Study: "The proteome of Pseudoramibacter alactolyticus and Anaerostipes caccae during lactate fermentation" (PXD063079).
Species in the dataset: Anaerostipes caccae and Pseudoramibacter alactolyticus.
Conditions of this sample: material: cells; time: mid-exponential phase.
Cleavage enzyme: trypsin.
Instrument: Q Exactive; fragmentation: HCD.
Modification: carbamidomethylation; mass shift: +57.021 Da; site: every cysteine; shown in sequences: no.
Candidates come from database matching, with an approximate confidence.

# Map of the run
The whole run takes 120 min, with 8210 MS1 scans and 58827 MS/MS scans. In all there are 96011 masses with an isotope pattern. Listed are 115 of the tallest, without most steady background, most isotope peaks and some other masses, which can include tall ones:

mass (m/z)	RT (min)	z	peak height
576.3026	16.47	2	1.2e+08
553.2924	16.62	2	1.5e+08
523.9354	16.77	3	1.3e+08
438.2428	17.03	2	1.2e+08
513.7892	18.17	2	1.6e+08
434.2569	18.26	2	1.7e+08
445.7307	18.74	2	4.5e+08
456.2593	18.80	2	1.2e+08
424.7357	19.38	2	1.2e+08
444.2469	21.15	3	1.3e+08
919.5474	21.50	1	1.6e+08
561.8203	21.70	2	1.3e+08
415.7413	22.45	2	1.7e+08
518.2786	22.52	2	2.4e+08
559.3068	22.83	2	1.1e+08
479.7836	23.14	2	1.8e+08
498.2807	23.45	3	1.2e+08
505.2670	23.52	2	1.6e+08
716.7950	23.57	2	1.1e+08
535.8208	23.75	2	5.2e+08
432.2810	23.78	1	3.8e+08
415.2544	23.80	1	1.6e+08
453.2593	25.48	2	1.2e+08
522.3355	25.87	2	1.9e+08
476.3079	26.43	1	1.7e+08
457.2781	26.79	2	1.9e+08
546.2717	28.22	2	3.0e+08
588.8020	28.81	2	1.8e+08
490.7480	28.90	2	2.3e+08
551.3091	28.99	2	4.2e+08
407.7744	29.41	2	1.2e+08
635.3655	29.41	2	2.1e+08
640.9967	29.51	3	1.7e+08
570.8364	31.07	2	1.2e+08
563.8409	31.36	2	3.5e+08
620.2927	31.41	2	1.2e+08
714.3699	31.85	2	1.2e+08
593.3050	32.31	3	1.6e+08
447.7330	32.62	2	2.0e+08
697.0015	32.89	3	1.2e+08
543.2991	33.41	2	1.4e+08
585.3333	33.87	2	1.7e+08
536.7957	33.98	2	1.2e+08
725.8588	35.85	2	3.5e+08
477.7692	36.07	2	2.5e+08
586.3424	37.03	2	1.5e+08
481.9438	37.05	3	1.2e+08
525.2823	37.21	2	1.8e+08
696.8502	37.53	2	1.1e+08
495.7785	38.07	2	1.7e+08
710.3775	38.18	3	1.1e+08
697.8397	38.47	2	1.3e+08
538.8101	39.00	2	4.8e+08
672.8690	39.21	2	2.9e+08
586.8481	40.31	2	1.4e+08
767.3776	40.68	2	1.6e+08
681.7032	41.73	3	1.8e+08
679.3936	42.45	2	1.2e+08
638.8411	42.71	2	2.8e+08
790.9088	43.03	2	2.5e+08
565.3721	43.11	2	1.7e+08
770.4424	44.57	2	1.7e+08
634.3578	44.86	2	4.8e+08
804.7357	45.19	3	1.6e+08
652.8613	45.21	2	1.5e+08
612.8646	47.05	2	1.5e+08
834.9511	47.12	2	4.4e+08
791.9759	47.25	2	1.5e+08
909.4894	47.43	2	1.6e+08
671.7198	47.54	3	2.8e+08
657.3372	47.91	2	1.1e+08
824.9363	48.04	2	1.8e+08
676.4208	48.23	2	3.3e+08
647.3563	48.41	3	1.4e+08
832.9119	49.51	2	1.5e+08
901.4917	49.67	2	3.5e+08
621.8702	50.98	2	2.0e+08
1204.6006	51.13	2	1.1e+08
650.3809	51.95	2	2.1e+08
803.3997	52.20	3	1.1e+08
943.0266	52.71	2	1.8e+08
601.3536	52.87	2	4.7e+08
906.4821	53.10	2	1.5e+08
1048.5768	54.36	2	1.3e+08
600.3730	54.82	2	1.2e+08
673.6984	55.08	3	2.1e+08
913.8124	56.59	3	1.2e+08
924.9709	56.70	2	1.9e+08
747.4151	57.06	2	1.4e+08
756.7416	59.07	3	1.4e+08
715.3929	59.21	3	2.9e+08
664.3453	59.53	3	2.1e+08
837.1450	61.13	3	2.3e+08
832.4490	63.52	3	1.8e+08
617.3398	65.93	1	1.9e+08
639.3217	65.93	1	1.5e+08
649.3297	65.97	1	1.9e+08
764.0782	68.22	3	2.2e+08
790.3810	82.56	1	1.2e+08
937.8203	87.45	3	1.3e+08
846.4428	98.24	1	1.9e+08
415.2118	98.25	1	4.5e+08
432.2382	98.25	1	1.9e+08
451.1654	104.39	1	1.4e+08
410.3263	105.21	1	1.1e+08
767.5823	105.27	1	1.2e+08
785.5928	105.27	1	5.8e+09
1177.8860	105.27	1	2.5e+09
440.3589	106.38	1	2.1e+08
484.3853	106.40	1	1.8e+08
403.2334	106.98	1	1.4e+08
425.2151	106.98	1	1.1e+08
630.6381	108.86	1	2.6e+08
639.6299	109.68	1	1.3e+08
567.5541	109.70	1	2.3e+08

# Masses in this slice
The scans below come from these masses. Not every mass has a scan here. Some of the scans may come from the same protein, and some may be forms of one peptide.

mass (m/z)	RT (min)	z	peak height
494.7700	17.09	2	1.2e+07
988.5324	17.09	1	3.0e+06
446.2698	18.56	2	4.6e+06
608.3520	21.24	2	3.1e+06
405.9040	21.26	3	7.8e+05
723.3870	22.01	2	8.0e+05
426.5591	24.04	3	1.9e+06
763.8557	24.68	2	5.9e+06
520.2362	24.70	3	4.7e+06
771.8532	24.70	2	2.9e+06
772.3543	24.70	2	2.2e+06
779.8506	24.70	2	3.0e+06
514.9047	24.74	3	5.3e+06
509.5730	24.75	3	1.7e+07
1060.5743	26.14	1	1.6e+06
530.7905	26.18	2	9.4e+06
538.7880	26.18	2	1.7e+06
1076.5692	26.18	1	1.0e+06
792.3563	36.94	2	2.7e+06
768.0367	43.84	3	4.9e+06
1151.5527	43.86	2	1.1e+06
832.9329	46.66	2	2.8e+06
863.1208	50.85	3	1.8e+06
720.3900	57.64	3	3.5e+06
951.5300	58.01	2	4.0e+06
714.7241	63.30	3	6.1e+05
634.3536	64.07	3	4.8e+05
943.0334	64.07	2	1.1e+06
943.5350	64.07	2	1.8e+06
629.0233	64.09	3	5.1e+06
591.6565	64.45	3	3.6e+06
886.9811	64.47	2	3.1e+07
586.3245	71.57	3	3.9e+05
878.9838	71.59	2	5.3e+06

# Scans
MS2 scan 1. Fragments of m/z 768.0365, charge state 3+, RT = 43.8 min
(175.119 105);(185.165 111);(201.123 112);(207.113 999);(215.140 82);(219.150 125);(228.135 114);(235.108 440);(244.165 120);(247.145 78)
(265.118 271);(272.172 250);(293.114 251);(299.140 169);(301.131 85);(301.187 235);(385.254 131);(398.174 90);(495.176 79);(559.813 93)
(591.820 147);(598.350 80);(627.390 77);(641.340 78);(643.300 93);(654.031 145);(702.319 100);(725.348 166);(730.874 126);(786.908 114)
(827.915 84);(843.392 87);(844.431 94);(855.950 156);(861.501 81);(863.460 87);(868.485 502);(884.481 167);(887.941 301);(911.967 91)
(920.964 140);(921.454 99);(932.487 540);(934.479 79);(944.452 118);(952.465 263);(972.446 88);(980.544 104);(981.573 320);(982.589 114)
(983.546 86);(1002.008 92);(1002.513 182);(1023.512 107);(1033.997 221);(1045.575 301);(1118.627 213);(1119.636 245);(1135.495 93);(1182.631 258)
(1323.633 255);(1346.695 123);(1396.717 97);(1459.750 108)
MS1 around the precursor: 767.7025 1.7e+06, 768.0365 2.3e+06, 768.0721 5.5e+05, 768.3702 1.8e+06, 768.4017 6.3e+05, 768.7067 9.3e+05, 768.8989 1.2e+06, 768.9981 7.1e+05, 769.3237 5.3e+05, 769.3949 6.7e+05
Best hit: AYYESDINYHIGTM(ox)IEIPR at M+1 (0.99)
Protein: Pyruvate, phosphate dikinase (ppdK, B0MAG9, Anaerostipes caccae)
Interpreted peaks:
175.119 → y(1)
207.113 → a(2)
228.135 → internal IN
235.108 → b(2)
265.118 → internal YE-CO
272.172 → y(2)
293.114 → internal YE
301.131 → internal YH
385.254 → y(3)
398.174 → b(3)
495.176 → internal YESD
591.820 → y(10)^2+
627.390 → y(5)
786.908 → y(13)^2+
844.431 → y(14)^2+
855.950 → y(15)-CH4SO^2+
868.485 → y(8)-CH4SO
887.941 → y(15)^2+
932.487 → y(8)
952.465 → y(16)^2+
981.573 → y(9)-CH4SO
1033.997 → y(17)^2+
1045.575 → y(9)
1118.627 → y(10)-CH4SO
1119.636 → y(10)-CH4SO iso1
1182.631 → y(10)
1459.750 → y(12)

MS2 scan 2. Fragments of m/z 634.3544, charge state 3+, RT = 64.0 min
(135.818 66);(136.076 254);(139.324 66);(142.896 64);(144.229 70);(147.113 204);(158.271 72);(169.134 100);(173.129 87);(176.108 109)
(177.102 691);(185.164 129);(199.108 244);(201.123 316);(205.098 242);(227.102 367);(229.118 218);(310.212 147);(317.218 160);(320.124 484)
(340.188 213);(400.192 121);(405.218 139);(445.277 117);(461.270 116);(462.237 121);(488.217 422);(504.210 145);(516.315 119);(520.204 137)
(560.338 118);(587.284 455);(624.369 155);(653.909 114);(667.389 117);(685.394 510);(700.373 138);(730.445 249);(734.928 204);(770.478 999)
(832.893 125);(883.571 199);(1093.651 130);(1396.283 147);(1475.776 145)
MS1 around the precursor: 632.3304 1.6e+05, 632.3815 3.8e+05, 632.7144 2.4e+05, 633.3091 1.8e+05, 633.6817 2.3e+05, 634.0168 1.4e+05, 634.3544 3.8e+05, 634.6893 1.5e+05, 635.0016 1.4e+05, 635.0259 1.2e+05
Best hit: GFDIVPEIM(ox)IPLVGEKK (0.99)
Protein: Pyruvate, phosphate dikinase (ppdK, B0MAG9, Anaerostipes caccae)
Interpreted peaks:
147.113 → y(1)
177.102 → a(2)
205.098 → b(2)
310.212 → internal IVP
320.124 → b(3)
340.188 → internal PEI
461.270 → y(4)
560.338 → y(5)
624.369 → internal PLVGEK
685.394 → y(12)^2+
734.928 → y(13)^2+
770.478 → y(7)
883.571 → y(8)

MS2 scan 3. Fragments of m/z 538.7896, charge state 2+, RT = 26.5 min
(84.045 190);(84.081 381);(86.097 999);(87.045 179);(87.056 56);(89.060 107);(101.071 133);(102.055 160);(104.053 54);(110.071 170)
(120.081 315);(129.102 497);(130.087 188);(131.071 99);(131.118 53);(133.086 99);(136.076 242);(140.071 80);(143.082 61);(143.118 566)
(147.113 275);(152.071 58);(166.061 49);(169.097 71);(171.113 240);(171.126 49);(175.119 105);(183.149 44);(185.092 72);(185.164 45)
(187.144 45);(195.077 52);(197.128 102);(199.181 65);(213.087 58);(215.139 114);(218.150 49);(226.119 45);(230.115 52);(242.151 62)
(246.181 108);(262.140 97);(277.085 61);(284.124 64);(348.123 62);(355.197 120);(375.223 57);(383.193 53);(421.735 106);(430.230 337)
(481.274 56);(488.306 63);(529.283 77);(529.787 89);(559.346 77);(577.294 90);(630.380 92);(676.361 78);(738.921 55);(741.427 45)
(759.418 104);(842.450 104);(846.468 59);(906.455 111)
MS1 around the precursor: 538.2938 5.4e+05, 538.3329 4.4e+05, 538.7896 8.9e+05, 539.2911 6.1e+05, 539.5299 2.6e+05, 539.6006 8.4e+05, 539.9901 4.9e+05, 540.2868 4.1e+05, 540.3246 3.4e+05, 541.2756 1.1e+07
Best hit: AVM(ox)EAAIEVK (0.99)
Protein: Pyruvate, phosphate dikinase (ppdK, B0MAG9, Anaerostipes caccae)
Interpreted peaks:
84.045 → immonium E-H2O
84.081 → immonium K-NH3
86.097 → immonium L/I
102.055 → immonium E
104.053 → immonium M
129.102 → y(1)-H2O
130.087 → y(1)-NH3
143.118 → a(2)
147.113 → y(1)
171.113 → b(2)
246.181 → y(2)
348.123 → internal M(ox)EA
375.223 → y(3)
383.193 → b(4)-CH4SO
488.306 → y(4)
529.787 → precursor-H2O^2+
559.346 → y(5)
630.380 → y(6)
759.418 → y(7)
906.455 → y(8)

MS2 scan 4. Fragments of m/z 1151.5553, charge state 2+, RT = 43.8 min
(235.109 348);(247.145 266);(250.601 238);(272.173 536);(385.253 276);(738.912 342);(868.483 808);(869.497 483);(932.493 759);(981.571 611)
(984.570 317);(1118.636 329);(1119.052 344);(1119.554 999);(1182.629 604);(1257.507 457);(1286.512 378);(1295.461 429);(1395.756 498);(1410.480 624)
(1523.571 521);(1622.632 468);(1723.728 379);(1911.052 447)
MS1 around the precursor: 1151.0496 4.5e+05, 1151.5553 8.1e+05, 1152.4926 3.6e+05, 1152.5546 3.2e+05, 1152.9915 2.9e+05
Best hit: AYYESDINYHIGTM(ox)IEIPR at M+1 (0.75); alternatively AYYESDIN(deam)YHIGTM(ox)IEIPR (0.10)
Protein: Pyruvate, phosphate dikinase (ppdK, B0MAG9, Anaerostipes caccae)
Interpreted peaks (top candidate):
235.109 → b(2)
272.173 → y(2)
385.253 → y(3)
932.493 → y(8)
981.571 → y(9)-CH4SO
1118.636 → y(10)-CH4SO
1119.052 → precursor-CH4SO^2+
1119.554 → precursor-CH4SO^2+ iso1
1182.629 → y(10)

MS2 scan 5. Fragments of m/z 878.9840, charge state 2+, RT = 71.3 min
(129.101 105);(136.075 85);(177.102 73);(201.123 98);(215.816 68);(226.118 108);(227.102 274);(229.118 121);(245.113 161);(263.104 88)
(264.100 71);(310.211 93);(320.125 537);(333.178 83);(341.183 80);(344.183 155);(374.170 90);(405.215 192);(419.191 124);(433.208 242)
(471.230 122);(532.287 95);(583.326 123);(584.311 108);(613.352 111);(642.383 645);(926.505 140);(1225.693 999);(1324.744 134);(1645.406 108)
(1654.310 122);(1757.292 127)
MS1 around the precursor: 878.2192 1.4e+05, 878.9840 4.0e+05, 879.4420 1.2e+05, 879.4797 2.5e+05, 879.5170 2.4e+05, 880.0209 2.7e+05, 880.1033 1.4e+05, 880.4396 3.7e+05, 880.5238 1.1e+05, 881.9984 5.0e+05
Best hit: GFDIVPEIMIPLVGEK (0.90)
Protein: Pyruvate, phosphate dikinase (ppdK, B0MAG9, Anaerostipes caccae)
Interpreted peaks:
129.101 → y(1)-H2O
177.102 → a(2)
201.123 → internal DI-CO
227.102 → internal PE
229.118 → internal DI
263.104 → internal FD
320.125 → b(3)
333.178 → y(3)
405.215 → a(4)
433.208 → b(4)
471.230 → internal PEIM
532.287 → b(5)
584.311 → internal PEIMI
613.352 → y(11)^2+
642.383 → y(6)
1225.693 → y(11)
1324.744 → y(12)

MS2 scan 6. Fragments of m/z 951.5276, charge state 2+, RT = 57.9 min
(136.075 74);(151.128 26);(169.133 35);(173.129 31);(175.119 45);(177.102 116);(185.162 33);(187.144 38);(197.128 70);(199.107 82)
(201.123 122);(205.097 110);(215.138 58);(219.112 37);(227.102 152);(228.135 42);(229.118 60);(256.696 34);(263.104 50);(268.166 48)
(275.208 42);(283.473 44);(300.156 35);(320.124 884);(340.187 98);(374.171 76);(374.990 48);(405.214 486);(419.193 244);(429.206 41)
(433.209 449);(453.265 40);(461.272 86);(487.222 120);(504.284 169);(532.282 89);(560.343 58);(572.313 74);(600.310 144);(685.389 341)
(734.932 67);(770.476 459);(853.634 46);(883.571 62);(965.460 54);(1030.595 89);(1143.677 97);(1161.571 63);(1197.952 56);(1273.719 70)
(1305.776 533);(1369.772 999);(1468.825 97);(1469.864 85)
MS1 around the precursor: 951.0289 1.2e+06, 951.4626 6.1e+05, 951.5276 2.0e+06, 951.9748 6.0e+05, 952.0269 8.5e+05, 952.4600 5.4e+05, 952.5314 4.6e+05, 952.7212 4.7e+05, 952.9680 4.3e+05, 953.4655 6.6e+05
Best hit: GFDIVPEIM(ox)IPLVGEKK at M+1 (0.99)
Protein: Pyruvate, phosphate dikinase (ppdK, B0MAG9, Anaerostipes caccae)
Interpreted peaks:
169.133 → internal VP-CO
177.102 → a(2)
197.128 → internal VP
199.107 → internal PE-CO
201.123 → internal DI-CO
205.097 → b(2)
227.102 → internal PE
229.118 → internal DI
263.104 → internal FD
275.208 → y(2)
320.124 → b(3)
340.187 → internal PEI
405.214 → a(4)
433.209 → b(4)
461.272 → y(4)
487.222 → internal PEIM(ox)
504.284 → a(5)
532.282 → b(5)
560.343 → y(5)
600.310 → internal PEIM(ox)I
685.389 → y(12)^2+
734.932 → y(13)^2+
770.476 → y(7)
883.571 → y(8)
1030.595 → y(9)
1143.677 → y(10)
1305.776 → y(12)-CH4SO
1369.772 → y(12)
1468.825 → y(13)

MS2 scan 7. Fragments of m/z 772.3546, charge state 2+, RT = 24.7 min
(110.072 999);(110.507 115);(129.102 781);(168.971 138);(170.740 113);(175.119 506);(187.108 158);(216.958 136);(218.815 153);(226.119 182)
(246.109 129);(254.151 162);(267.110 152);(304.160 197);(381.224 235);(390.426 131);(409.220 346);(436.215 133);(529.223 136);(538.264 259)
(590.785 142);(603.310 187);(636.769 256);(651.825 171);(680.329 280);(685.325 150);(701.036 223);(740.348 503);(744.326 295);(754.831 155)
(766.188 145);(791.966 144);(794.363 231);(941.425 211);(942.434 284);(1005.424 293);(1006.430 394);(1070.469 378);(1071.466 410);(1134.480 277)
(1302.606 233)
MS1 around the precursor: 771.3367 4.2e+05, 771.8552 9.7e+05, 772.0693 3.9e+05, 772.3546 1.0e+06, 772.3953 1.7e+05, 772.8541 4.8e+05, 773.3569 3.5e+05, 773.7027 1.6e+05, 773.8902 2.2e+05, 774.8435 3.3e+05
Best hit: ASLHEFNPM(ox)MGHR at M+1 (0.35); alternatively ASLHEFNPMM(ox)GHR at M+1 (0.30)
Protein: Pyruvate, phosphate dikinase (ppdK, B0MAG9, Anaerostipes caccae), if the peptide is right
Interpreted peaks (top candidate):
110.072 → immonium H
175.119 → y(1)
254.151 → b(3)-H2O
381.224 → a(4)
409.220 → b(4)
538.264 → b(5)
680.329 → y(6)-CH4SO
685.325 → b(6)
744.326 → y(6)
1005.424 → y(8)
1006.430 → y(8) iso1
1134.480 → y(9)

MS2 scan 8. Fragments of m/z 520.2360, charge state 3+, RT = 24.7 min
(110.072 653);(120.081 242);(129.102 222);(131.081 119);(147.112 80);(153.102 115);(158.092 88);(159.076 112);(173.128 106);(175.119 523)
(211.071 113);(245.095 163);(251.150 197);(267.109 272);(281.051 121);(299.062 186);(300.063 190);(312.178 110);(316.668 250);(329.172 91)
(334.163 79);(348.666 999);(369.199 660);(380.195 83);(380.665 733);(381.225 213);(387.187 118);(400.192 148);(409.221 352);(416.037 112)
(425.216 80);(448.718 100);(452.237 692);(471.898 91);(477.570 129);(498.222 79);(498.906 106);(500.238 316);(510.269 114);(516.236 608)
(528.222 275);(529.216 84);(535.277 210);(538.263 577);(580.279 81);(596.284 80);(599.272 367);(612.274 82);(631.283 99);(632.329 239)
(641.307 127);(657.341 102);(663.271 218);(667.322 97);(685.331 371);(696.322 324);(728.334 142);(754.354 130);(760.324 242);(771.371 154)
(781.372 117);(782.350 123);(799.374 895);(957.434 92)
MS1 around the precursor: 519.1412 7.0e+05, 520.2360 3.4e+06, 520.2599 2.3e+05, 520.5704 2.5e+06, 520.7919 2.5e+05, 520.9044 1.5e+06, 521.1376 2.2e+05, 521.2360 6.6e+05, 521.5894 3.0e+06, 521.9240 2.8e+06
Best hit: ASLHEFNPM(ox)M(ox)GHR (0.99)
Protein: Pyruvate, phosphate dikinase (ppdK, B0MAG9, Anaerostipes caccae)
Interpreted peaks:
110.072 → immonium H
120.081 → immonium F
131.081 → a(2)
158.092 → y(1)-NH3
159.076 → b(2)
175.119 → y(1)
245.095 → internal PM(ox)
251.150 → internal LH
267.109 → internal HE
312.178 → y(2)
334.163 → b(6)-H2O^2+
348.666 → y(6)-CH4SO^2+
369.199 → y(3)
380.195 → internal LHE
380.665 → y(6)^2+
381.225 → a(4)
400.192 → b(7)^2+
409.221 → b(4)
448.718 → b(8)^2+
452.237 → y(4)-CH4SO
498.222 → y(4)-H2O
498.906 → precursor-CH4SO^3+
510.269 → a(5)
516.236 → y(4)
528.222 → internal HEFN
538.263 → b(5)
599.272 → y(5)-CH4SO
657.341 → a(6)
663.271 → y(5)
667.322 → b(6)-H2O
685.331 → b(6)
696.322 → y(6)-CH4SO
760.324 → y(6)
782.350 → b(7)-NH3
799.374 → b(7)
957.434 → y(8)-CH4SO

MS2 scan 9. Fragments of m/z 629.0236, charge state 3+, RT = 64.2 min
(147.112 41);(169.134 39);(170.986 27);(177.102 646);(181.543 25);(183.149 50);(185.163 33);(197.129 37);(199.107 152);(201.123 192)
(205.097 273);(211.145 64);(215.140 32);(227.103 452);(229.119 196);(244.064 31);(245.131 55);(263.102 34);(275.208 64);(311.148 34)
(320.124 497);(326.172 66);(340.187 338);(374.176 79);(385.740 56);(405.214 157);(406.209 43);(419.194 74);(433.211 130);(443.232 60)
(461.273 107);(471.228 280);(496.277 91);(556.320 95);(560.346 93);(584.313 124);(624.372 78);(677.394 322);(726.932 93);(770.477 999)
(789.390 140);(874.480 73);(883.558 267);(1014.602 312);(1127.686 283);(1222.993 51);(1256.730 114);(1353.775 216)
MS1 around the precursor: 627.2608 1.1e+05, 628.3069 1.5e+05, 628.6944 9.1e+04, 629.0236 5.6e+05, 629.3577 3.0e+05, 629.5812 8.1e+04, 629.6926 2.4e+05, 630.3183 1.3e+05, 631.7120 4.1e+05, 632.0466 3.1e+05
Against scan 2, this peptide measures about 15.99 Da lighter. Shared peaks include that scan's b(2), b(3), y(1), y(4), y(5), y(7) and y(8). Shifted by that mass, divided by the ion's charge: that scan's y(12)^2+ to 677.394, y(13)^2+ to 726.932.
Best hit: GFDIVPEIMIPLVGEKK (0.99)
Protein: Pyruvate, phosphate dikinase (ppdK, B0MAG9, Anaerostipes caccae)
Interpreted peaks:
147.112 → y(1)
169.134 → internal VP-CO
177.102 → a(2)
183.149 → internal IP-CO
197.129 → internal VP
199.107 → internal PE-CO
201.123 → internal DI-CO
205.097 → b(2)
211.145 → internal IP
227.103 → internal PE
229.119 → internal DI
245.131 → internal IM
263.102 → internal FD
275.208 → y(2)
320.124 → b(3)
326.172 → internal VPE
340.187 → internal PEI
374.176 → internal EIM
385.740 → y(7)^2+
405.214 → a(4)
433.211 → b(4)
461.273 → y(4)
471.228 → internal PEIM
496.277 → internal PLVGE
560.346 → y(5)
584.313 → internal PEIMI
624.372 → internal PLVGEK
677.394 → y(12)^2+
726.932 → y(13)^2+
770.477 → y(7)
883.558 → y(8)
1014.602 → y(9)
1127.686 → y(10)
1256.730 → y(11)
1353.775 → y(12)

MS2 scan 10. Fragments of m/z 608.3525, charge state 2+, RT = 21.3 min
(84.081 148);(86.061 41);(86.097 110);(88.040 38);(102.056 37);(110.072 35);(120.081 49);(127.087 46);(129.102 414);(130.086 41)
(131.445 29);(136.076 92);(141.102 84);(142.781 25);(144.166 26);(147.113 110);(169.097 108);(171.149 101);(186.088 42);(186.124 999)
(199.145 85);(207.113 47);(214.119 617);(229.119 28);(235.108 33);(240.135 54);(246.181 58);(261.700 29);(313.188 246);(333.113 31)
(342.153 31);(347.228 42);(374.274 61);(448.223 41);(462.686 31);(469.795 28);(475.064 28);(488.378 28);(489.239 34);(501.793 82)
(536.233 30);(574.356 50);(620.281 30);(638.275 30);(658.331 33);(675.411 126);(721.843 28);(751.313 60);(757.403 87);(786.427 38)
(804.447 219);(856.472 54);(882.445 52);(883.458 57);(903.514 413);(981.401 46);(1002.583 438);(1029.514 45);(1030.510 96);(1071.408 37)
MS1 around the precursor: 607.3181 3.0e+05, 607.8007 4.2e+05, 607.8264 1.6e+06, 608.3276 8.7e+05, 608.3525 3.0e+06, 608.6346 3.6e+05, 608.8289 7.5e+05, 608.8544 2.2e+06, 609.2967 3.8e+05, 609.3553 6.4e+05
Best hit: NVVVETAEKVK (0.99)
Protein: Pyruvate, phosphate dikinase (ppdK, B0MAG9, Anaerostipes caccae)
Interpreted peaks:
84.081 → immonium K-NH3
102.056 → immonium E
129.102 → y(1)-H2O
130.086 → y(1)-NH3
147.113 → y(1)
171.149 → internal VV-CO
186.124 → a(2)
199.145 → internal VV
214.119 → b(2)
229.119 → internal VE
246.181 → y(2)
313.188 → b(3)
374.274 → y(3)
501.793 → y(9)^2+
574.356 → y(5)
804.447 → y(7)
903.514 → y(8)
1002.583 → y(9)

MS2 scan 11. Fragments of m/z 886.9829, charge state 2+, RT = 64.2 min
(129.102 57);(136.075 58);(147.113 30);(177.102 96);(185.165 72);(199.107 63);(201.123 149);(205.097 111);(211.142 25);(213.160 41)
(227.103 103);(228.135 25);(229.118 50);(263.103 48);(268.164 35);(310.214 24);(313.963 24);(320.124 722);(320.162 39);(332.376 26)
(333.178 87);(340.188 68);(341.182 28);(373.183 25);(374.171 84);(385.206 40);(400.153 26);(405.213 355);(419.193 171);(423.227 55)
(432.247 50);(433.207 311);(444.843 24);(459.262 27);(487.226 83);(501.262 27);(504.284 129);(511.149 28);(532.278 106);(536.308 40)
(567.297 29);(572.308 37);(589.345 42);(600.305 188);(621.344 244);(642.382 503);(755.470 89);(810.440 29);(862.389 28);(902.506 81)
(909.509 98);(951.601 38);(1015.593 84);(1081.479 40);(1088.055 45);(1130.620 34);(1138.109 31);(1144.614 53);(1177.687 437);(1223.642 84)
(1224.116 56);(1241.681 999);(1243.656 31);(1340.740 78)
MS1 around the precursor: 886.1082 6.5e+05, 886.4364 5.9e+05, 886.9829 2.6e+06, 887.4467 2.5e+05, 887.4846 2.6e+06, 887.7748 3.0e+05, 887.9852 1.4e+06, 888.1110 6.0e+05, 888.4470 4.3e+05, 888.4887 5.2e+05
Compared with scan 5, the neutral mass is about 16.00 Da heavier. Recurring here: scan 5's b(3), b(4), b(5), y(3) and y(6). Shifted by that mass, divided by the ion's charge: scan 5's y(11) to 1241.681, y(11)^2+ to 621.344, y(12) to 1340.740.
Best hit: GFDIVPEIM(ox)IPLVGEK (0.99)
Protein: Pyruvate, phosphate dikinase (ppdK, B0MAG9, Anaerostipes caccae)
Interpreted peaks:
129.102 → y(1)-H2O
147.113 → y(1)
177.102 → a(2)
185.165 → internal IV-CO
199.107 → internal PE-CO
201.123 → internal DI-CO
205.097 → b(2)
211.142 → internal IP
213.160 → internal IV
227.103 → internal PE
229.118 → internal DI
263.103 → internal FD
310.214 → internal IVP
320.124 → b(3)
333.178 → y(3)
340.188 → internal PEI
405.213 → a(4)
432.247 → y(4)
433.207 → b(4)
504.284 → a(5)
532.278 → b(5)
589.345 → y(11)-CH4SO^2+
600.305 → internal PEIM(ox)I
621.344 → y(11)^2+
642.382 → y(6)
755.470 → y(7)
902.506 → y(8)
1015.593 → y(9)
1144.614 → y(10)
1177.687 → y(11)-CH4SO
1241.681 → y(11)
1340.740 → y(12)

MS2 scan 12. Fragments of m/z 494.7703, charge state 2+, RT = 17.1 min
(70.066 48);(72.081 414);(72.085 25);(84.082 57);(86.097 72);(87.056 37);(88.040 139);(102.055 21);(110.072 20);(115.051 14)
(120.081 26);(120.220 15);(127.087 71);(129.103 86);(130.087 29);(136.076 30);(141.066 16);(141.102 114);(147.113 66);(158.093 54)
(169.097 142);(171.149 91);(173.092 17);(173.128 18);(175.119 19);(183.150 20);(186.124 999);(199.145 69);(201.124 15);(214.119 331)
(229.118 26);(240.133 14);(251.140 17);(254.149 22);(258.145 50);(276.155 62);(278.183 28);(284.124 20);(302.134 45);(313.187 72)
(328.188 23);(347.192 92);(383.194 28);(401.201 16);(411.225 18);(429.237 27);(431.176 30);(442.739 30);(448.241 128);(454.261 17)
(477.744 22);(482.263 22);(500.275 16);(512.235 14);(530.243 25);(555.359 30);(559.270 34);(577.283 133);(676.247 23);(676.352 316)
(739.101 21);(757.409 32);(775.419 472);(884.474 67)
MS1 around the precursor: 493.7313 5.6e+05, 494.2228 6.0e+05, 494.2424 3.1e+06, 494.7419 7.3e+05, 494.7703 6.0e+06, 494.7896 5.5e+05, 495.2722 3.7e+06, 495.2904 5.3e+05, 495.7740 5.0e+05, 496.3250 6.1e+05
Relative to scan 10, this peptide measures about 227.16 Da lighter. Recurring here: scan 10's b(2), b(3) and y(1). Shifted by that mass: that scan's y(5) to 347.192 (y(3) here), y(7) to 577.283 (y(5) here), y(8) to 676.352 (y(6) here), y(9) to 775.419 (y(7) here).
Best hit: NVVVETAEK (0.99)
Protein: Pyruvate, phosphate dikinase (ppdK, B0MAG9, Anaerostipes caccae)
Interpreted peaks:
72.081 → immonium V
84.082 → immonium K-NH3
87.056 → a(1)
102.055 → immonium E
129.103 → y(1)-H2O
130.087 → y(1)-NH3
147.113 → y(1)
171.149 → internal VV-CO
173.092 → internal TA
186.124 → a(2)
199.145 → internal VV
201.124 → internal VE-CO
214.119 → b(2)
229.118 → internal VE
258.145 → y(2)-H2O
276.155 → y(2)
284.124 → internal ETA-H2O
302.134 → internal ETA
313.187 → b(3)
328.188 → internal VVE
347.192 → y(3)
401.201 → internal VETA
429.237 → y(8)-NH3^2+
431.176 → internal ETAE
448.241 → y(4)
559.270 → y(5)-H2O
577.283 → y(5)
676.352 → y(6)
757.409 → y(7)-H2O
775.419 → y(7)

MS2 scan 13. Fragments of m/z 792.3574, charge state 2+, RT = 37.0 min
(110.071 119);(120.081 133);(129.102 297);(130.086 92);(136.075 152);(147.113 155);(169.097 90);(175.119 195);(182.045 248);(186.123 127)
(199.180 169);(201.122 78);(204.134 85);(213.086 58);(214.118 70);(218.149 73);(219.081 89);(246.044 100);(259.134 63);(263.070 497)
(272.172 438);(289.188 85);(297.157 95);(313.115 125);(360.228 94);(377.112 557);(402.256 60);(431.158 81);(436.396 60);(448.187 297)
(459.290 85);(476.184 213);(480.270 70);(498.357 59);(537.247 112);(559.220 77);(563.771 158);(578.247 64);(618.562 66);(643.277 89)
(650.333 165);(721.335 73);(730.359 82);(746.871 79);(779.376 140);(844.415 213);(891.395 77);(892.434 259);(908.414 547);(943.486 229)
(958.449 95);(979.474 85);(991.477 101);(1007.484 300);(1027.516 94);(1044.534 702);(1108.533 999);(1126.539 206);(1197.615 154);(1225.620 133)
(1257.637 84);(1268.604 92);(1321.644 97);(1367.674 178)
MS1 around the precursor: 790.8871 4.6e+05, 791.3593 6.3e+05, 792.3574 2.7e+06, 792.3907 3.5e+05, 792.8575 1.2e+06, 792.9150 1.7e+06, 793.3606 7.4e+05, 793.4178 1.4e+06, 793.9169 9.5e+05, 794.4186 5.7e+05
Best hit: DM(ox)NVTVEEINM(ox)TR (0.99)
Protein: Pyruvate, phosphate dikinase (ppdK, B0MAG9, Anaerostipes caccae)
Interpreted peaks:
175.119 → y(1)
263.070 → b(2)
313.115 → b(3)-CH4SO
377.112 → b(3)
448.187 → a(4)
476.184 → b(4)
537.247 → y(4)
559.220 → b(5)-H2O
650.333 → y(5)
779.376 → y(6)
844.415 → y(7)-CH4SO
891.395 → y(7)-NH3
908.414 → y(7)
943.486 → y(8)-CH4SO
1007.484 → y(8)
1044.534 → y(9)-CH4SO
1108.533 → y(9)
1321.644 → y(11)
Another precursor seems to contribute: RMELFSQYAVAAAK, charge 2, m/z 792.92; its peaks: y(1) 147.113, y(2) 218.149, y(3) 289.188, y(5) 459.290, b(7) 892.434, b(9) 1126.539, b(12) 1367.674

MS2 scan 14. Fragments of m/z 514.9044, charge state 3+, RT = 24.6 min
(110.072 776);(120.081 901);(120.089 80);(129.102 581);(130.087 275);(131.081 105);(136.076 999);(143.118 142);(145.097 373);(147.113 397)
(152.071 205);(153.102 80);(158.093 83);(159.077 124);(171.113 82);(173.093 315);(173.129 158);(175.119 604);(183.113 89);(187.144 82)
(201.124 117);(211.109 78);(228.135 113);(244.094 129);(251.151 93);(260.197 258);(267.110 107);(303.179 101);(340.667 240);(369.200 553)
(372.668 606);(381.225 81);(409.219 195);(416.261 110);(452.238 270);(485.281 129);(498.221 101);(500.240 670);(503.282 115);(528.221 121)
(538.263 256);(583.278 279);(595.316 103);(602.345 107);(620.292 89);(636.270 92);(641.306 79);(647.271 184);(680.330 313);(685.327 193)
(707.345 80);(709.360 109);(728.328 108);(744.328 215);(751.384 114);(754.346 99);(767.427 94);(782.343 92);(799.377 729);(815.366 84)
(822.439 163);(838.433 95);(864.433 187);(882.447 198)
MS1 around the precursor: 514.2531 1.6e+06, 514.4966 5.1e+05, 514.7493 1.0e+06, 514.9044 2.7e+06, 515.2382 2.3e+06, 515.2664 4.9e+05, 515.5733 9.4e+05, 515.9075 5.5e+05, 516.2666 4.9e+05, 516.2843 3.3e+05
Against scan 8, the neutral mass is about 15.99 Da lighter. Recurring here: scan 8's b(2), b(4), b(5), b(6), b(7), y(1) and y(3). Shifted by that mass, divided by the ion's charge: scan 8's y(4) to 500.240, y(5) to 647.271, y(6) to 744.328, y(6)^2+ to 372.668.
Best hit: ASLHEFNPM(ox)MGHR (0.95)
Protein: Pyruvate, phosphate dikinase (ppdK, B0MAG9, Anaerostipes caccae)
Interpreted peaks:
110.072 → immonium H
120.081 → immonium F
131.081 → a(2)
158.093 → y(1)-NH3
159.077 → b(2)
173.129 → internal SL-CO
175.119 → y(1)
183.113 → internal SL-H2O
201.124 → internal SL
251.151 → internal LH
267.110 → internal HE
340.667 → y(6)-CH4SO^2+
369.200 → y(3)
372.668 → y(6)^2+
381.225 → a(4)
409.219 → b(4)
500.240 → y(4)
528.221 → internal HEFN
538.263 → b(5)
583.278 → y(5)-CH4SO
636.270 → y(10)^2+
647.271 → y(5)
680.330 → y(6)-CH4SO
685.327 → b(6)
744.328 → y(6)
782.343 → b(7)-NH3
799.377 → b(7)

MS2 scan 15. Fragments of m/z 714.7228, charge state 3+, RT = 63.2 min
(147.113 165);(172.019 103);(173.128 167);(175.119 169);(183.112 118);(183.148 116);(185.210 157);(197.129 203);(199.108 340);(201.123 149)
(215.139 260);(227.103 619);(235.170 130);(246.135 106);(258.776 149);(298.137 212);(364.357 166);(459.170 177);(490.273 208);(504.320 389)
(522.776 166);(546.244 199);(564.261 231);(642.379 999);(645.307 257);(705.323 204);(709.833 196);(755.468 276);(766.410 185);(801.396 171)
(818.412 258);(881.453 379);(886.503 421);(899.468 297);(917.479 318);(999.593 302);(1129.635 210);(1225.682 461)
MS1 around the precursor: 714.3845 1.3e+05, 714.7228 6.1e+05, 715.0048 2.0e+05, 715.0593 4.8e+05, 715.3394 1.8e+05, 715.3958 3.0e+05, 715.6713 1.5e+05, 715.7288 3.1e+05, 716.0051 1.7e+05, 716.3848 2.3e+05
Compared with scan 5, this peptide measures about 385.19 Da heavier. Recurring here: scan 5's y(6) and y(11). Shifted by that mass: scan 5's b(3) to 705.323 (b(6) here), b(4) to 818.412 (b(7) here), b(5) to 917.479 (b(8) here).
Best hit: QEKGFDIVPEIMIPLVGEK (0.90)
Protein: Pyruvate, phosphate dikinase (ppdK, B0MAG9, Anaerostipes caccae)
Interpreted peaks:
147.113 → y(1)
642.379 → y(6)
705.323 → b(6)
755.468 → y(7)
818.412 → b(7)
886.503 → y(8)
899.468 → b(8)-H2O
917.479 → b(8)
999.593 → y(9)
1225.682 → y(11)

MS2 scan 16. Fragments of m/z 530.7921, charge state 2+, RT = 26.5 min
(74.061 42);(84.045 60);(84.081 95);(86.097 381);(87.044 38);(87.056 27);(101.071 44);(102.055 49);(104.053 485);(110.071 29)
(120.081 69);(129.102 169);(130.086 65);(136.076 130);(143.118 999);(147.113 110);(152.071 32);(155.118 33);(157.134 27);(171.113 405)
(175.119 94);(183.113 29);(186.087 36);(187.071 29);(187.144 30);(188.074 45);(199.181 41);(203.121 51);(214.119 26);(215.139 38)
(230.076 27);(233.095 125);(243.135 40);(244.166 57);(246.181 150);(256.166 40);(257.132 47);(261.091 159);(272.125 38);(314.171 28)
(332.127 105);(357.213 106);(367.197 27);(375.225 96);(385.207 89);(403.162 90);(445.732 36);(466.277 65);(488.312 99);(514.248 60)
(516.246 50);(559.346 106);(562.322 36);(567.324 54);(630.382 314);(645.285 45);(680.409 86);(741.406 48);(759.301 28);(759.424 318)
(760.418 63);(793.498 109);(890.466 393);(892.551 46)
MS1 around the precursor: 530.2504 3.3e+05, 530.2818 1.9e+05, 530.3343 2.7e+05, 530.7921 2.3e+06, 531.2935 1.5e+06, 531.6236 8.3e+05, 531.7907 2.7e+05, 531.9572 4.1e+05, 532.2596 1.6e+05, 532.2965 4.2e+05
Against scan 3, the neutral mass is about 15.99 Da lighter. Shared peaks include scan 3's b(2), y(1), y(2), y(3), y(4), y(5), y(6) and y(7). Shifted by that mass: that scan's y(8) to 890.466.
Best hit: AVMEAAIEVK (0.99)
Protein: Pyruvate, phosphate dikinase (ppdK, B0MAG9, Anaerostipes caccae)
Interpreted peaks:
84.045 → immonium E-H2O
84.081 → immonium K-NH3
86.097 → immonium L/I
102.055 → immonium E
104.053 → immonium M
129.102 → y(1)-H2O
130.086 → y(1)-NH3
143.118 → a(2)
147.113 → y(1)
171.113 → b(2)
215.139 → internal IE-CO
233.095 → internal ME-CO
243.135 → internal IE
246.181 → y(2)
256.166 → internal AAI
261.091 → internal ME
272.125 → internal EAA
314.171 → internal AIE
332.127 → internal MEA
357.213 → y(3)-H2O
375.225 → y(3)
385.207 → internal EAAI
403.162 → internal MEAA
445.732 → y(8)^2+
488.312 → y(4)
559.346 → y(5)
630.382 → y(6)
759.424 → y(7)
890.466 → y(8)
Another precursor seems to contribute: VNDGEGQVLLTYKR, charge 3, m/z 531.29; its peaks: y(1) 175.119, b(2) 214.119, y(3) 466.277, y(4) 567.324, y(5) 680.409, y(6) 793.498

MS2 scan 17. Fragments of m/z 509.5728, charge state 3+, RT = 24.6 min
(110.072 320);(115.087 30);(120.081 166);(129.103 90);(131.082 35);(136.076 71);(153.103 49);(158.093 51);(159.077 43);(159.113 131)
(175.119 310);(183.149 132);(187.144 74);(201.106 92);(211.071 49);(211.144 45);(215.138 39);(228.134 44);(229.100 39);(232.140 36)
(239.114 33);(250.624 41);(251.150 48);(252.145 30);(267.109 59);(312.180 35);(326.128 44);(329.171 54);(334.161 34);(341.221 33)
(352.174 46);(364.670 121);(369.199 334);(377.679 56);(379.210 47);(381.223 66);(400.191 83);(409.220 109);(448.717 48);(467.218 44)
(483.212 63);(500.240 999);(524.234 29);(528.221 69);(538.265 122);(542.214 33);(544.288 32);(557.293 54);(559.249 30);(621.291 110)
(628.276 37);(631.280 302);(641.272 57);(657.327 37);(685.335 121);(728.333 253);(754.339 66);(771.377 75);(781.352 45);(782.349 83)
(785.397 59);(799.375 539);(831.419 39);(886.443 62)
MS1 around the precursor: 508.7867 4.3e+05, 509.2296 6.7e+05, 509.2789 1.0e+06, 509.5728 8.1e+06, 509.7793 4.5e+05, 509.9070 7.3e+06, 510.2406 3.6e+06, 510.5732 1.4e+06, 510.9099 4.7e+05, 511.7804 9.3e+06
Relative to scan 14, this peptide measures about 15.99 Da lighter. Recurring here: scan 14's b(2), b(4), b(5), b(6), b(7), y(1), y(3) and y(4). Shifted by that mass, divided by the ion's charge: that scan's y(5) to 631.280, y(6) to 728.333, y(6)^2+ to 364.670, y(10)^2+ to 628.276.
Best hit: ASLHEFNPMMGHR (0.99)
Protein: Pyruvate, phosphate dikinase (ppdK, B0MAG9, Anaerostipes caccae)
Interpreted peaks:
110.072 → immonium H
120.081 → immonium F
131.082 → a(2)
158.093 → y(1)-NH3
159.077 → b(2)
175.119 → y(1)
201.106 → internal PM-CO
229.100 → internal PM
239.114 → internal HE-CO
250.624 → y(4)^2+
251.150 → internal LH
267.109 → internal HE
312.180 → y(2)
326.128 → internal MGH
334.161 → b(6)-H2O^2+
352.174 → y(3)-NH3
364.670 → y(6)^2+
369.199 → y(3)
381.223 → a(4)
400.191 → b(7)^2+
409.220 → b(4)
448.717 → b(8)^2+
483.212 → y(4)-NH3
500.240 → y(4)
528.221 → internal HEFN
538.265 → b(5)
628.276 → y(10)^2+
631.280 → y(5)
685.335 → b(6)
728.333 → y(6)
771.377 → a(7)
782.349 → b(7)-NH3
799.375 → b(7)

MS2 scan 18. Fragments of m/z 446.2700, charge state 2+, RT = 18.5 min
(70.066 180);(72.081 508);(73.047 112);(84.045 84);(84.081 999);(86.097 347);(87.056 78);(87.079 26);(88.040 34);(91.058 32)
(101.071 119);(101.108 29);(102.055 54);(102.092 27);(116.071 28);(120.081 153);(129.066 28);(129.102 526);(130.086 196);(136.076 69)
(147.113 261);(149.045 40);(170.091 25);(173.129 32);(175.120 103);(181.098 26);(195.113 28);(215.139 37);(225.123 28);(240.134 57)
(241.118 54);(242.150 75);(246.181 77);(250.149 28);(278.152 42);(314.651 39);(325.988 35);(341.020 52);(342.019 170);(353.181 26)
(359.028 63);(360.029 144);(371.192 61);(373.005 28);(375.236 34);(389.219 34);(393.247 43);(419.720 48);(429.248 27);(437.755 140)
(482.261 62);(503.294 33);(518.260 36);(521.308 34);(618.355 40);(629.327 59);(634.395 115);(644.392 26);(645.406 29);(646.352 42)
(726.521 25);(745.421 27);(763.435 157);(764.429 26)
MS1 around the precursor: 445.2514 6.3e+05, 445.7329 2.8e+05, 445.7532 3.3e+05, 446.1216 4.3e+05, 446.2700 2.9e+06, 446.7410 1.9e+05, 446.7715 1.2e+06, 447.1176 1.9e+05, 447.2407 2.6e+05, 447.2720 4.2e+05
Best hit: KELQFVK (0.99)
Protein: Pyruvate, phosphate dikinase (ppdK, B0MAG9, Anaerostipes caccae)
Interpreted peaks:
72.081 → immonium V
84.045 → immonium E-H2O
84.081 → immonium K-NH3
86.097 → immonium L/I
101.071 → immonium Q
101.108 → a(1)
102.055 → immonium E
120.081 → immonium F
129.102 → y(1)-H2O
130.086 → y(1)-NH3
147.113 → y(1)
240.134 → b(2)-H2O
241.118 → b(2)-NH3
246.181 → y(2)
250.149 → b(4)^2+
353.181 → internal ELQ-H2O
371.192 → internal ELQ
375.236 → y(3)-H2O
389.219 → internal LQF
393.247 → y(3)
437.755 → precursor-NH3^2+
482.261 → b(4)-NH3
503.294 → y(4)-H2O
518.260 → internal ELQF
521.308 → y(4)
629.327 → b(5)-NH3
634.395 → y(5)
646.352 → b(5)
745.421 → b(6)
763.435 → y(6)

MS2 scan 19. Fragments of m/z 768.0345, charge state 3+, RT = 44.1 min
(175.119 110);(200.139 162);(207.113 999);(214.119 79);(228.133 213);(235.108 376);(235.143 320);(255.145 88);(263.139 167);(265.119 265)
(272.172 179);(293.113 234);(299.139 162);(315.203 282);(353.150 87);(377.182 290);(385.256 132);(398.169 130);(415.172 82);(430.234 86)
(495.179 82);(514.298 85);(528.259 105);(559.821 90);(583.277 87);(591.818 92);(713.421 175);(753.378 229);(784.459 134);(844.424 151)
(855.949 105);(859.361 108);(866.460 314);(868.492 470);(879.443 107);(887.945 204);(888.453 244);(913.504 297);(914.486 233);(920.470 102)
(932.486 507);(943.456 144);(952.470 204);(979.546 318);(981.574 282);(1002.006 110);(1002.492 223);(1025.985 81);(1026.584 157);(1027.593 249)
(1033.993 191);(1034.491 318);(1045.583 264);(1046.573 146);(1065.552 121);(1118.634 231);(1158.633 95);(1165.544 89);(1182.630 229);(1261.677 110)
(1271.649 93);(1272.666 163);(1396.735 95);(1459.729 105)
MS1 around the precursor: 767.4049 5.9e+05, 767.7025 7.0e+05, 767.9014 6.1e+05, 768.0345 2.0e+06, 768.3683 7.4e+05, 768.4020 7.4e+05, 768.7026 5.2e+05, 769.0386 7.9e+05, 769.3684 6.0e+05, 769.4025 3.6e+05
Best hit: AYYESDINYHIGTM(ox)IEIPR at M+1 (0.99)
Protein: Pyruvate, phosphate dikinase (ppdK, B0MAG9, Anaerostipes caccae)
Interpreted peaks:
175.119 → y(1)
207.113 → a(2)
235.108 → b(2)
255.145 → y(2)-NH3
272.172 → y(2)
385.256 → y(3)
398.169 → b(3)
415.172 → internal NYH
514.298 → y(4)
528.259 → internal INYH
559.821 → y(10)-CH4SO^2+
591.818 → y(10)^2+
844.424 → y(14)^2+
855.949 → y(15)-CH4SO^2+
868.492 → y(8)-CH4SO
887.945 → y(15)^2+
888.453 → y(15)^2+ iso1
920.470 → y(16)-CH4SO^2+
932.486 → y(8)
943.456 → y(16)-H2O^2+
952.470 → y(16)^2+
981.574 → y(9)-CH4SO
1033.993 → y(17)^2+
1034.491 → y(17)^2+ iso1
1118.634 → y(10)-CH4SO
1182.630 → y(10)
1459.729 → y(12)

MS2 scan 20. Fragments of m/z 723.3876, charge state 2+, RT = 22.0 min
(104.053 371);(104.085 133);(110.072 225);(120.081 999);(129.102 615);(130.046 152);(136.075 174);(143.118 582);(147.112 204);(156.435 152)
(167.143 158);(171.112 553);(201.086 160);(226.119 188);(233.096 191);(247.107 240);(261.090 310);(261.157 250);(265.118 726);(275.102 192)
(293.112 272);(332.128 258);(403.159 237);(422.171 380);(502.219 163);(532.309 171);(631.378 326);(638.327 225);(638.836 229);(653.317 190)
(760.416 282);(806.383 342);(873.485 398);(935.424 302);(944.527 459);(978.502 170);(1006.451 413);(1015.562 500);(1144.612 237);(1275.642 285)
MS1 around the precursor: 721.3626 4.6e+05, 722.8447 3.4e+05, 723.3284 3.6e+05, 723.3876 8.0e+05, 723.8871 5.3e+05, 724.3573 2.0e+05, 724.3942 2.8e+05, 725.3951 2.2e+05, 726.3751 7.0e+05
Relative to scan 16, the neutral mass is about 385.19 Da heavier. The peaks in common include scan 16's b(2) and y(1). Shifted by that mass: scan 16's y(2) to 631.378 (y(5) here), y(3) to 760.416 (y(6) here), y(4) to 873.485 (y(7) here), y(5) to 944.527 (y(8) here), y(6) to 1015.562 (y(9) here).
Best hit: AVMEAAIEVKQEK (0.99)
Protein: Pyruvate, phosphate dikinase (ppdK, B0MAG9, Anaerostipes caccae)
Interpreted peaks:
104.053 → immonium M
129.102 → y(1)-H2O
143.118 → a(2)
147.112 → y(1)
171.112 → b(2)
332.128 → internal MEA
403.159 → internal MEAA
532.309 → y(4)
631.378 → y(5)
638.327 → y(11)^2+
760.416 → y(6)
873.485 → y(7)
944.527 → y(8)
1015.562 → y(9)
1144.612 → y(10)
1275.642 → y(11)

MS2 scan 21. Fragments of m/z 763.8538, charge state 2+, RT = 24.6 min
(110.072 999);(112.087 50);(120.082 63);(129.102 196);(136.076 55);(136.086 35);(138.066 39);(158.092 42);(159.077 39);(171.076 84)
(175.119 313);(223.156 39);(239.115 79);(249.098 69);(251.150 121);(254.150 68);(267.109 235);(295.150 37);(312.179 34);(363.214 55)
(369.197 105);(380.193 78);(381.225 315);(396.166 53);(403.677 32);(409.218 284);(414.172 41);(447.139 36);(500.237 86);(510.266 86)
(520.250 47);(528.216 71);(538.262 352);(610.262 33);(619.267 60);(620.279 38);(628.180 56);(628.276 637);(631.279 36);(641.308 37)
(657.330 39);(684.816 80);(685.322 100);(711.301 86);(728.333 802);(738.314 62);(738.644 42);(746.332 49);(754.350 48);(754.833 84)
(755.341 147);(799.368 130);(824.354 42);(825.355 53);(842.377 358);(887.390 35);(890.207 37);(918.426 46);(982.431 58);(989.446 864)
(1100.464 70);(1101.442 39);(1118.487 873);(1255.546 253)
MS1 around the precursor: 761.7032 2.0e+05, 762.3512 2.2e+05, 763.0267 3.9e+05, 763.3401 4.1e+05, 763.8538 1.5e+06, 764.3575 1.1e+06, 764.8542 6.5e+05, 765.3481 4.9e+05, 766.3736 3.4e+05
The same neutral mass as scan 17, in a different charge state and at about the same time. The peaks in common include that scan's b(7), y(1), y(2), y(3), y(4), y(5), y(6) and y(10)^2+.
Best hit: ASLHEFNPMMGHR (0.99)
Protein: Pyruvate, phosphate dikinase (ppdK, B0MAG9, Anaerostipes caccae)
Interpreted peaks:
110.072 → immonium H
112.087 → immonium R-NH3
120.082 → immonium F
158.092 → y(1)-NH3
159.077 → b(2)
175.119 → y(1)
223.156 → internal LH-CO
239.115 → internal HE-CO
249.098 → internal HE-H2O
251.150 → internal LH
254.150 → b(3)-H2O
267.109 → internal HE
295.150 → y(2)-NH3
312.179 → y(2)
369.197 → y(3)
380.193 → internal LHE
381.225 → a(4)
409.218 → b(4)
500.237 → y(4)
510.266 → a(5)
520.250 → b(5)-H2O
538.262 → b(5)
619.267 → y(10)-H2O^2+
628.276 → y(10)^2+
631.279 → y(5)
684.816 → y(11)^2+
685.322 → y(11)^2+ iso1
711.301 → y(6)-NH3
728.333 → y(6)
755.341 → precursor-NH3^2+
799.368 → b(7)
825.355 → y(7)-NH3
842.377 → y(7)
989.446 → y(8)
1118.487 → y(9)
1255.546 → y(10)

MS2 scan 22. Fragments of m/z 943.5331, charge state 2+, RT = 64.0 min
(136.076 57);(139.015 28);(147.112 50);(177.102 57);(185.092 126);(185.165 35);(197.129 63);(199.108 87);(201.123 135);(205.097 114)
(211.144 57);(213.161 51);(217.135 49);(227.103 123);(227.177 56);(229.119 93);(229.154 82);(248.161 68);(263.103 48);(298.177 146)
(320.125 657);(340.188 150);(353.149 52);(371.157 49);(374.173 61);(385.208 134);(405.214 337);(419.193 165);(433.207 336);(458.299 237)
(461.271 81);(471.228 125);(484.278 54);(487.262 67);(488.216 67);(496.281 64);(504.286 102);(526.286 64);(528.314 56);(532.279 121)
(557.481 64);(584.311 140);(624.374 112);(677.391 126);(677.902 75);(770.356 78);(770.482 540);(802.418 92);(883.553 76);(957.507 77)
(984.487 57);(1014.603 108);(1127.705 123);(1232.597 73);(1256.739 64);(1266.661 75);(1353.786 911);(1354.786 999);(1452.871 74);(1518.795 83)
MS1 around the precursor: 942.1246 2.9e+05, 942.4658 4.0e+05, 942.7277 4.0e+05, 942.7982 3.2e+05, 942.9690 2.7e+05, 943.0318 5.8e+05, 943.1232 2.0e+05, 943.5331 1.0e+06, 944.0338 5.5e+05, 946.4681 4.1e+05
Best hit: GFDIVPEIMIPLVGEKK at M+1 (0.99)
Protein: Pyruvate, phosphate dikinase (ppdK, B0MAG9, Anaerostipes caccae)
Interpreted peaks:
147.112 → y(1)
177.102 → a(2)
185.165 → internal IV-CO
197.129 → internal VP
199.108 → internal PE-CO
201.123 → internal DI-CO
205.097 → b(2)
211.144 → internal IP
213.161 → internal IV
227.103 → internal PE
229.119 → internal DI
263.103 → internal FD
320.125 → b(3)
340.188 → internal PEI
374.173 → internal EIM
405.214 → a(4)
433.207 → b(4)
461.271 → y(4)
471.228 → internal PEIM
487.262 → internal EIMI
496.281 → internal PLVGE
504.286 → a(5)
532.279 → b(5)
584.311 → internal PEIMI
624.374 → internal PLVGEK
677.391 → y(12)^2+
770.482 → y(7)
883.553 → y(8)
984.487 → b(9)-H2O
1014.603 → y(9)
1127.705 → y(10)
1256.739 → y(11)
1353.786 → y(12)
1354.786 → y(12) iso1
1452.871 → y(13)

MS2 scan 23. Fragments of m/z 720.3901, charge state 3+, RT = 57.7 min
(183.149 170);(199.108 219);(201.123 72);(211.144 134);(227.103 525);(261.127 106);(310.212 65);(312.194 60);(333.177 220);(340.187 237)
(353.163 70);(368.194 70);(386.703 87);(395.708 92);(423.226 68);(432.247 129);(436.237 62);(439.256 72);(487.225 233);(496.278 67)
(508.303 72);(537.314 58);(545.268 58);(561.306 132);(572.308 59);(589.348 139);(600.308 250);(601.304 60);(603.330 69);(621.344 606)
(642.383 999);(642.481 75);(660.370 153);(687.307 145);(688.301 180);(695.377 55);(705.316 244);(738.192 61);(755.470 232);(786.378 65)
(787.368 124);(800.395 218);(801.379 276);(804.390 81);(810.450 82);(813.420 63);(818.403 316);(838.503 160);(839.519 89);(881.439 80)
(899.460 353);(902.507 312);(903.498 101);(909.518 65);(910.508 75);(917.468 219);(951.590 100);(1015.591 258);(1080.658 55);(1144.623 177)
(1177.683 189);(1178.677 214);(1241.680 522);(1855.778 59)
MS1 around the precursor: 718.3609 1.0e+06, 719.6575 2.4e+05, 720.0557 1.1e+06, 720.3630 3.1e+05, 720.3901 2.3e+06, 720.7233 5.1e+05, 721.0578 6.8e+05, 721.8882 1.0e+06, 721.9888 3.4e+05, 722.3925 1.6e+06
Best hit: QEKGFDIVPEIM(ox)IPLVGEK at M+1 (0.99)
Protein: Pyruvate, phosphate dikinase (ppdK, B0MAG9, Anaerostipes caccae)
Interpreted peaks:
183.149 → internal IP-CO
199.108 → internal PE-CO
211.144 → internal IP
227.103 → internal PE
261.127 → internal IM(ox)
310.212 → internal IVP
333.177 → y(3)
340.187 → internal PEI
353.163 → b(6)^2+
368.194 → b(3)-H2O
432.247 → y(4)
439.256 → internal IVPE
487.225 → internal PEIM(ox)
496.278 → internal PLVGE
508.303 → y(9)^2+
589.348 → y(11)-CH4SO^2+
600.308 → internal PEIM(ox)I
621.344 → y(11)^2+
642.383 → y(6)
687.307 → b(6)-H2O
688.301 → b(6)-NH3
705.316 → b(6)
755.470 → y(7)
800.395 → b(7)-H2O
801.379 → b(7)-NH3
818.403 → b(7)
838.503 → y(8)-CH4SO
899.460 → b(8)-H2O
902.507 → y(8)
917.468 → b(8)
951.590 → y(9)-CH4SO
1015.591 → y(9)
1144.623 → y(10)
1177.683 → y(11)-CH4SO
1178.677 → y(11)-CH4SO iso1
1241.680 → y(11)

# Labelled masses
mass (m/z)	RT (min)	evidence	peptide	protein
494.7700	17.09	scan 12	NVVVETAEK	ppdK
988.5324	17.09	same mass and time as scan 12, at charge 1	NVVVETAEK	ppdK
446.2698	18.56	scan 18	KELQFVK	ppdK
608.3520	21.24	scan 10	NVVVETAEKVK	ppdK
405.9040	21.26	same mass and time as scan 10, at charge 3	NVVVETAEKVK	ppdK
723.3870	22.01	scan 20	AVMEAAIEVKQEK	ppdK
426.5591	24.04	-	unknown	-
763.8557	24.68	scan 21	ASLHEFNPMMGHR	ppdK
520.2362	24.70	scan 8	ASLHEFNPM(ox)M(ox)GHR	ppdK
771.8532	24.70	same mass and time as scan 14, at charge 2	ASLHEFNPM(ox)MGHR	ppdK
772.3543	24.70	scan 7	ASLHEFNPM(ox)MGHR at M+1 (only a guess)	ppdK, if the peptide is right
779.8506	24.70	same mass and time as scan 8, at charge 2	ASLHEFNPM(ox)M(ox)GHR	ppdK
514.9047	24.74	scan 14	ASLHEFNPM(ox)MGHR	ppdK
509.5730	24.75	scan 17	ASLHEFNPMMGHR	ppdK
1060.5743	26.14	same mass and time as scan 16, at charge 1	AVMEAAIEVK	ppdK
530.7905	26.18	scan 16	AVMEAAIEVK	ppdK
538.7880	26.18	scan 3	AVM(ox)EAAIEVK	ppdK
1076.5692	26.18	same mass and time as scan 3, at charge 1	AVM(ox)EAAIEVK	ppdK
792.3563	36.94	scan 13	DM(ox)NVTVEEINM(ox)TR	ppdK
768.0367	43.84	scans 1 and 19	AYYESDINYHIGTM(ox)IEIPR at M+1	ppdK
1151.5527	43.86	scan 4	AYYESDINYHIGTM(ox)IEIPR at M+1 (uncertain)	ppdK
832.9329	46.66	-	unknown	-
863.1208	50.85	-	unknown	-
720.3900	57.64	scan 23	QEKGFDIVPEIM(ox)IPLVGEK at M+1	ppdK
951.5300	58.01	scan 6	GFDIVPEIM(ox)IPLVGEKK at M+1	ppdK
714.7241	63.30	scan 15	QEKGFDIVPEIMIPLVGEK	ppdK
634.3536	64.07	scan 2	GFDIVPEIM(ox)IPLVGEKK	ppdK
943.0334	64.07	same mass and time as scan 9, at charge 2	GFDIVPEIMIPLVGEKK	ppdK
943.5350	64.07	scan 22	GFDIVPEIMIPLVGEKK at M+1	ppdK
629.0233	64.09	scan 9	GFDIVPEIMIPLVGEKK	ppdK
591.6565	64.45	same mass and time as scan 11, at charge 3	GFDIVPEIM(ox)IPLVGEK	ppdK
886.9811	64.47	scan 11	GFDIVPEIM(ox)IPLVGEK	ppdK
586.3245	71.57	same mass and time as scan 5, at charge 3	GFDIVPEIMIPLVGEK	ppdK
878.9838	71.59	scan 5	GFDIVPEIMIPLVGEK	ppdK

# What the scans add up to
- Scans 1, 2, 3, 4, 5, 6, 8, 9, 10, 11, 12, 13, 14, 15, 16, 17, 18, 19, 20, 21, 22 and 23: 11 peptides of Pyruvate, phosphate dikinase (ppdK, B0MAG9, Anaerostipes caccae). These scans cover residues 640-665 and 683-748 of its 874 residues. Scan 7 may belong here too.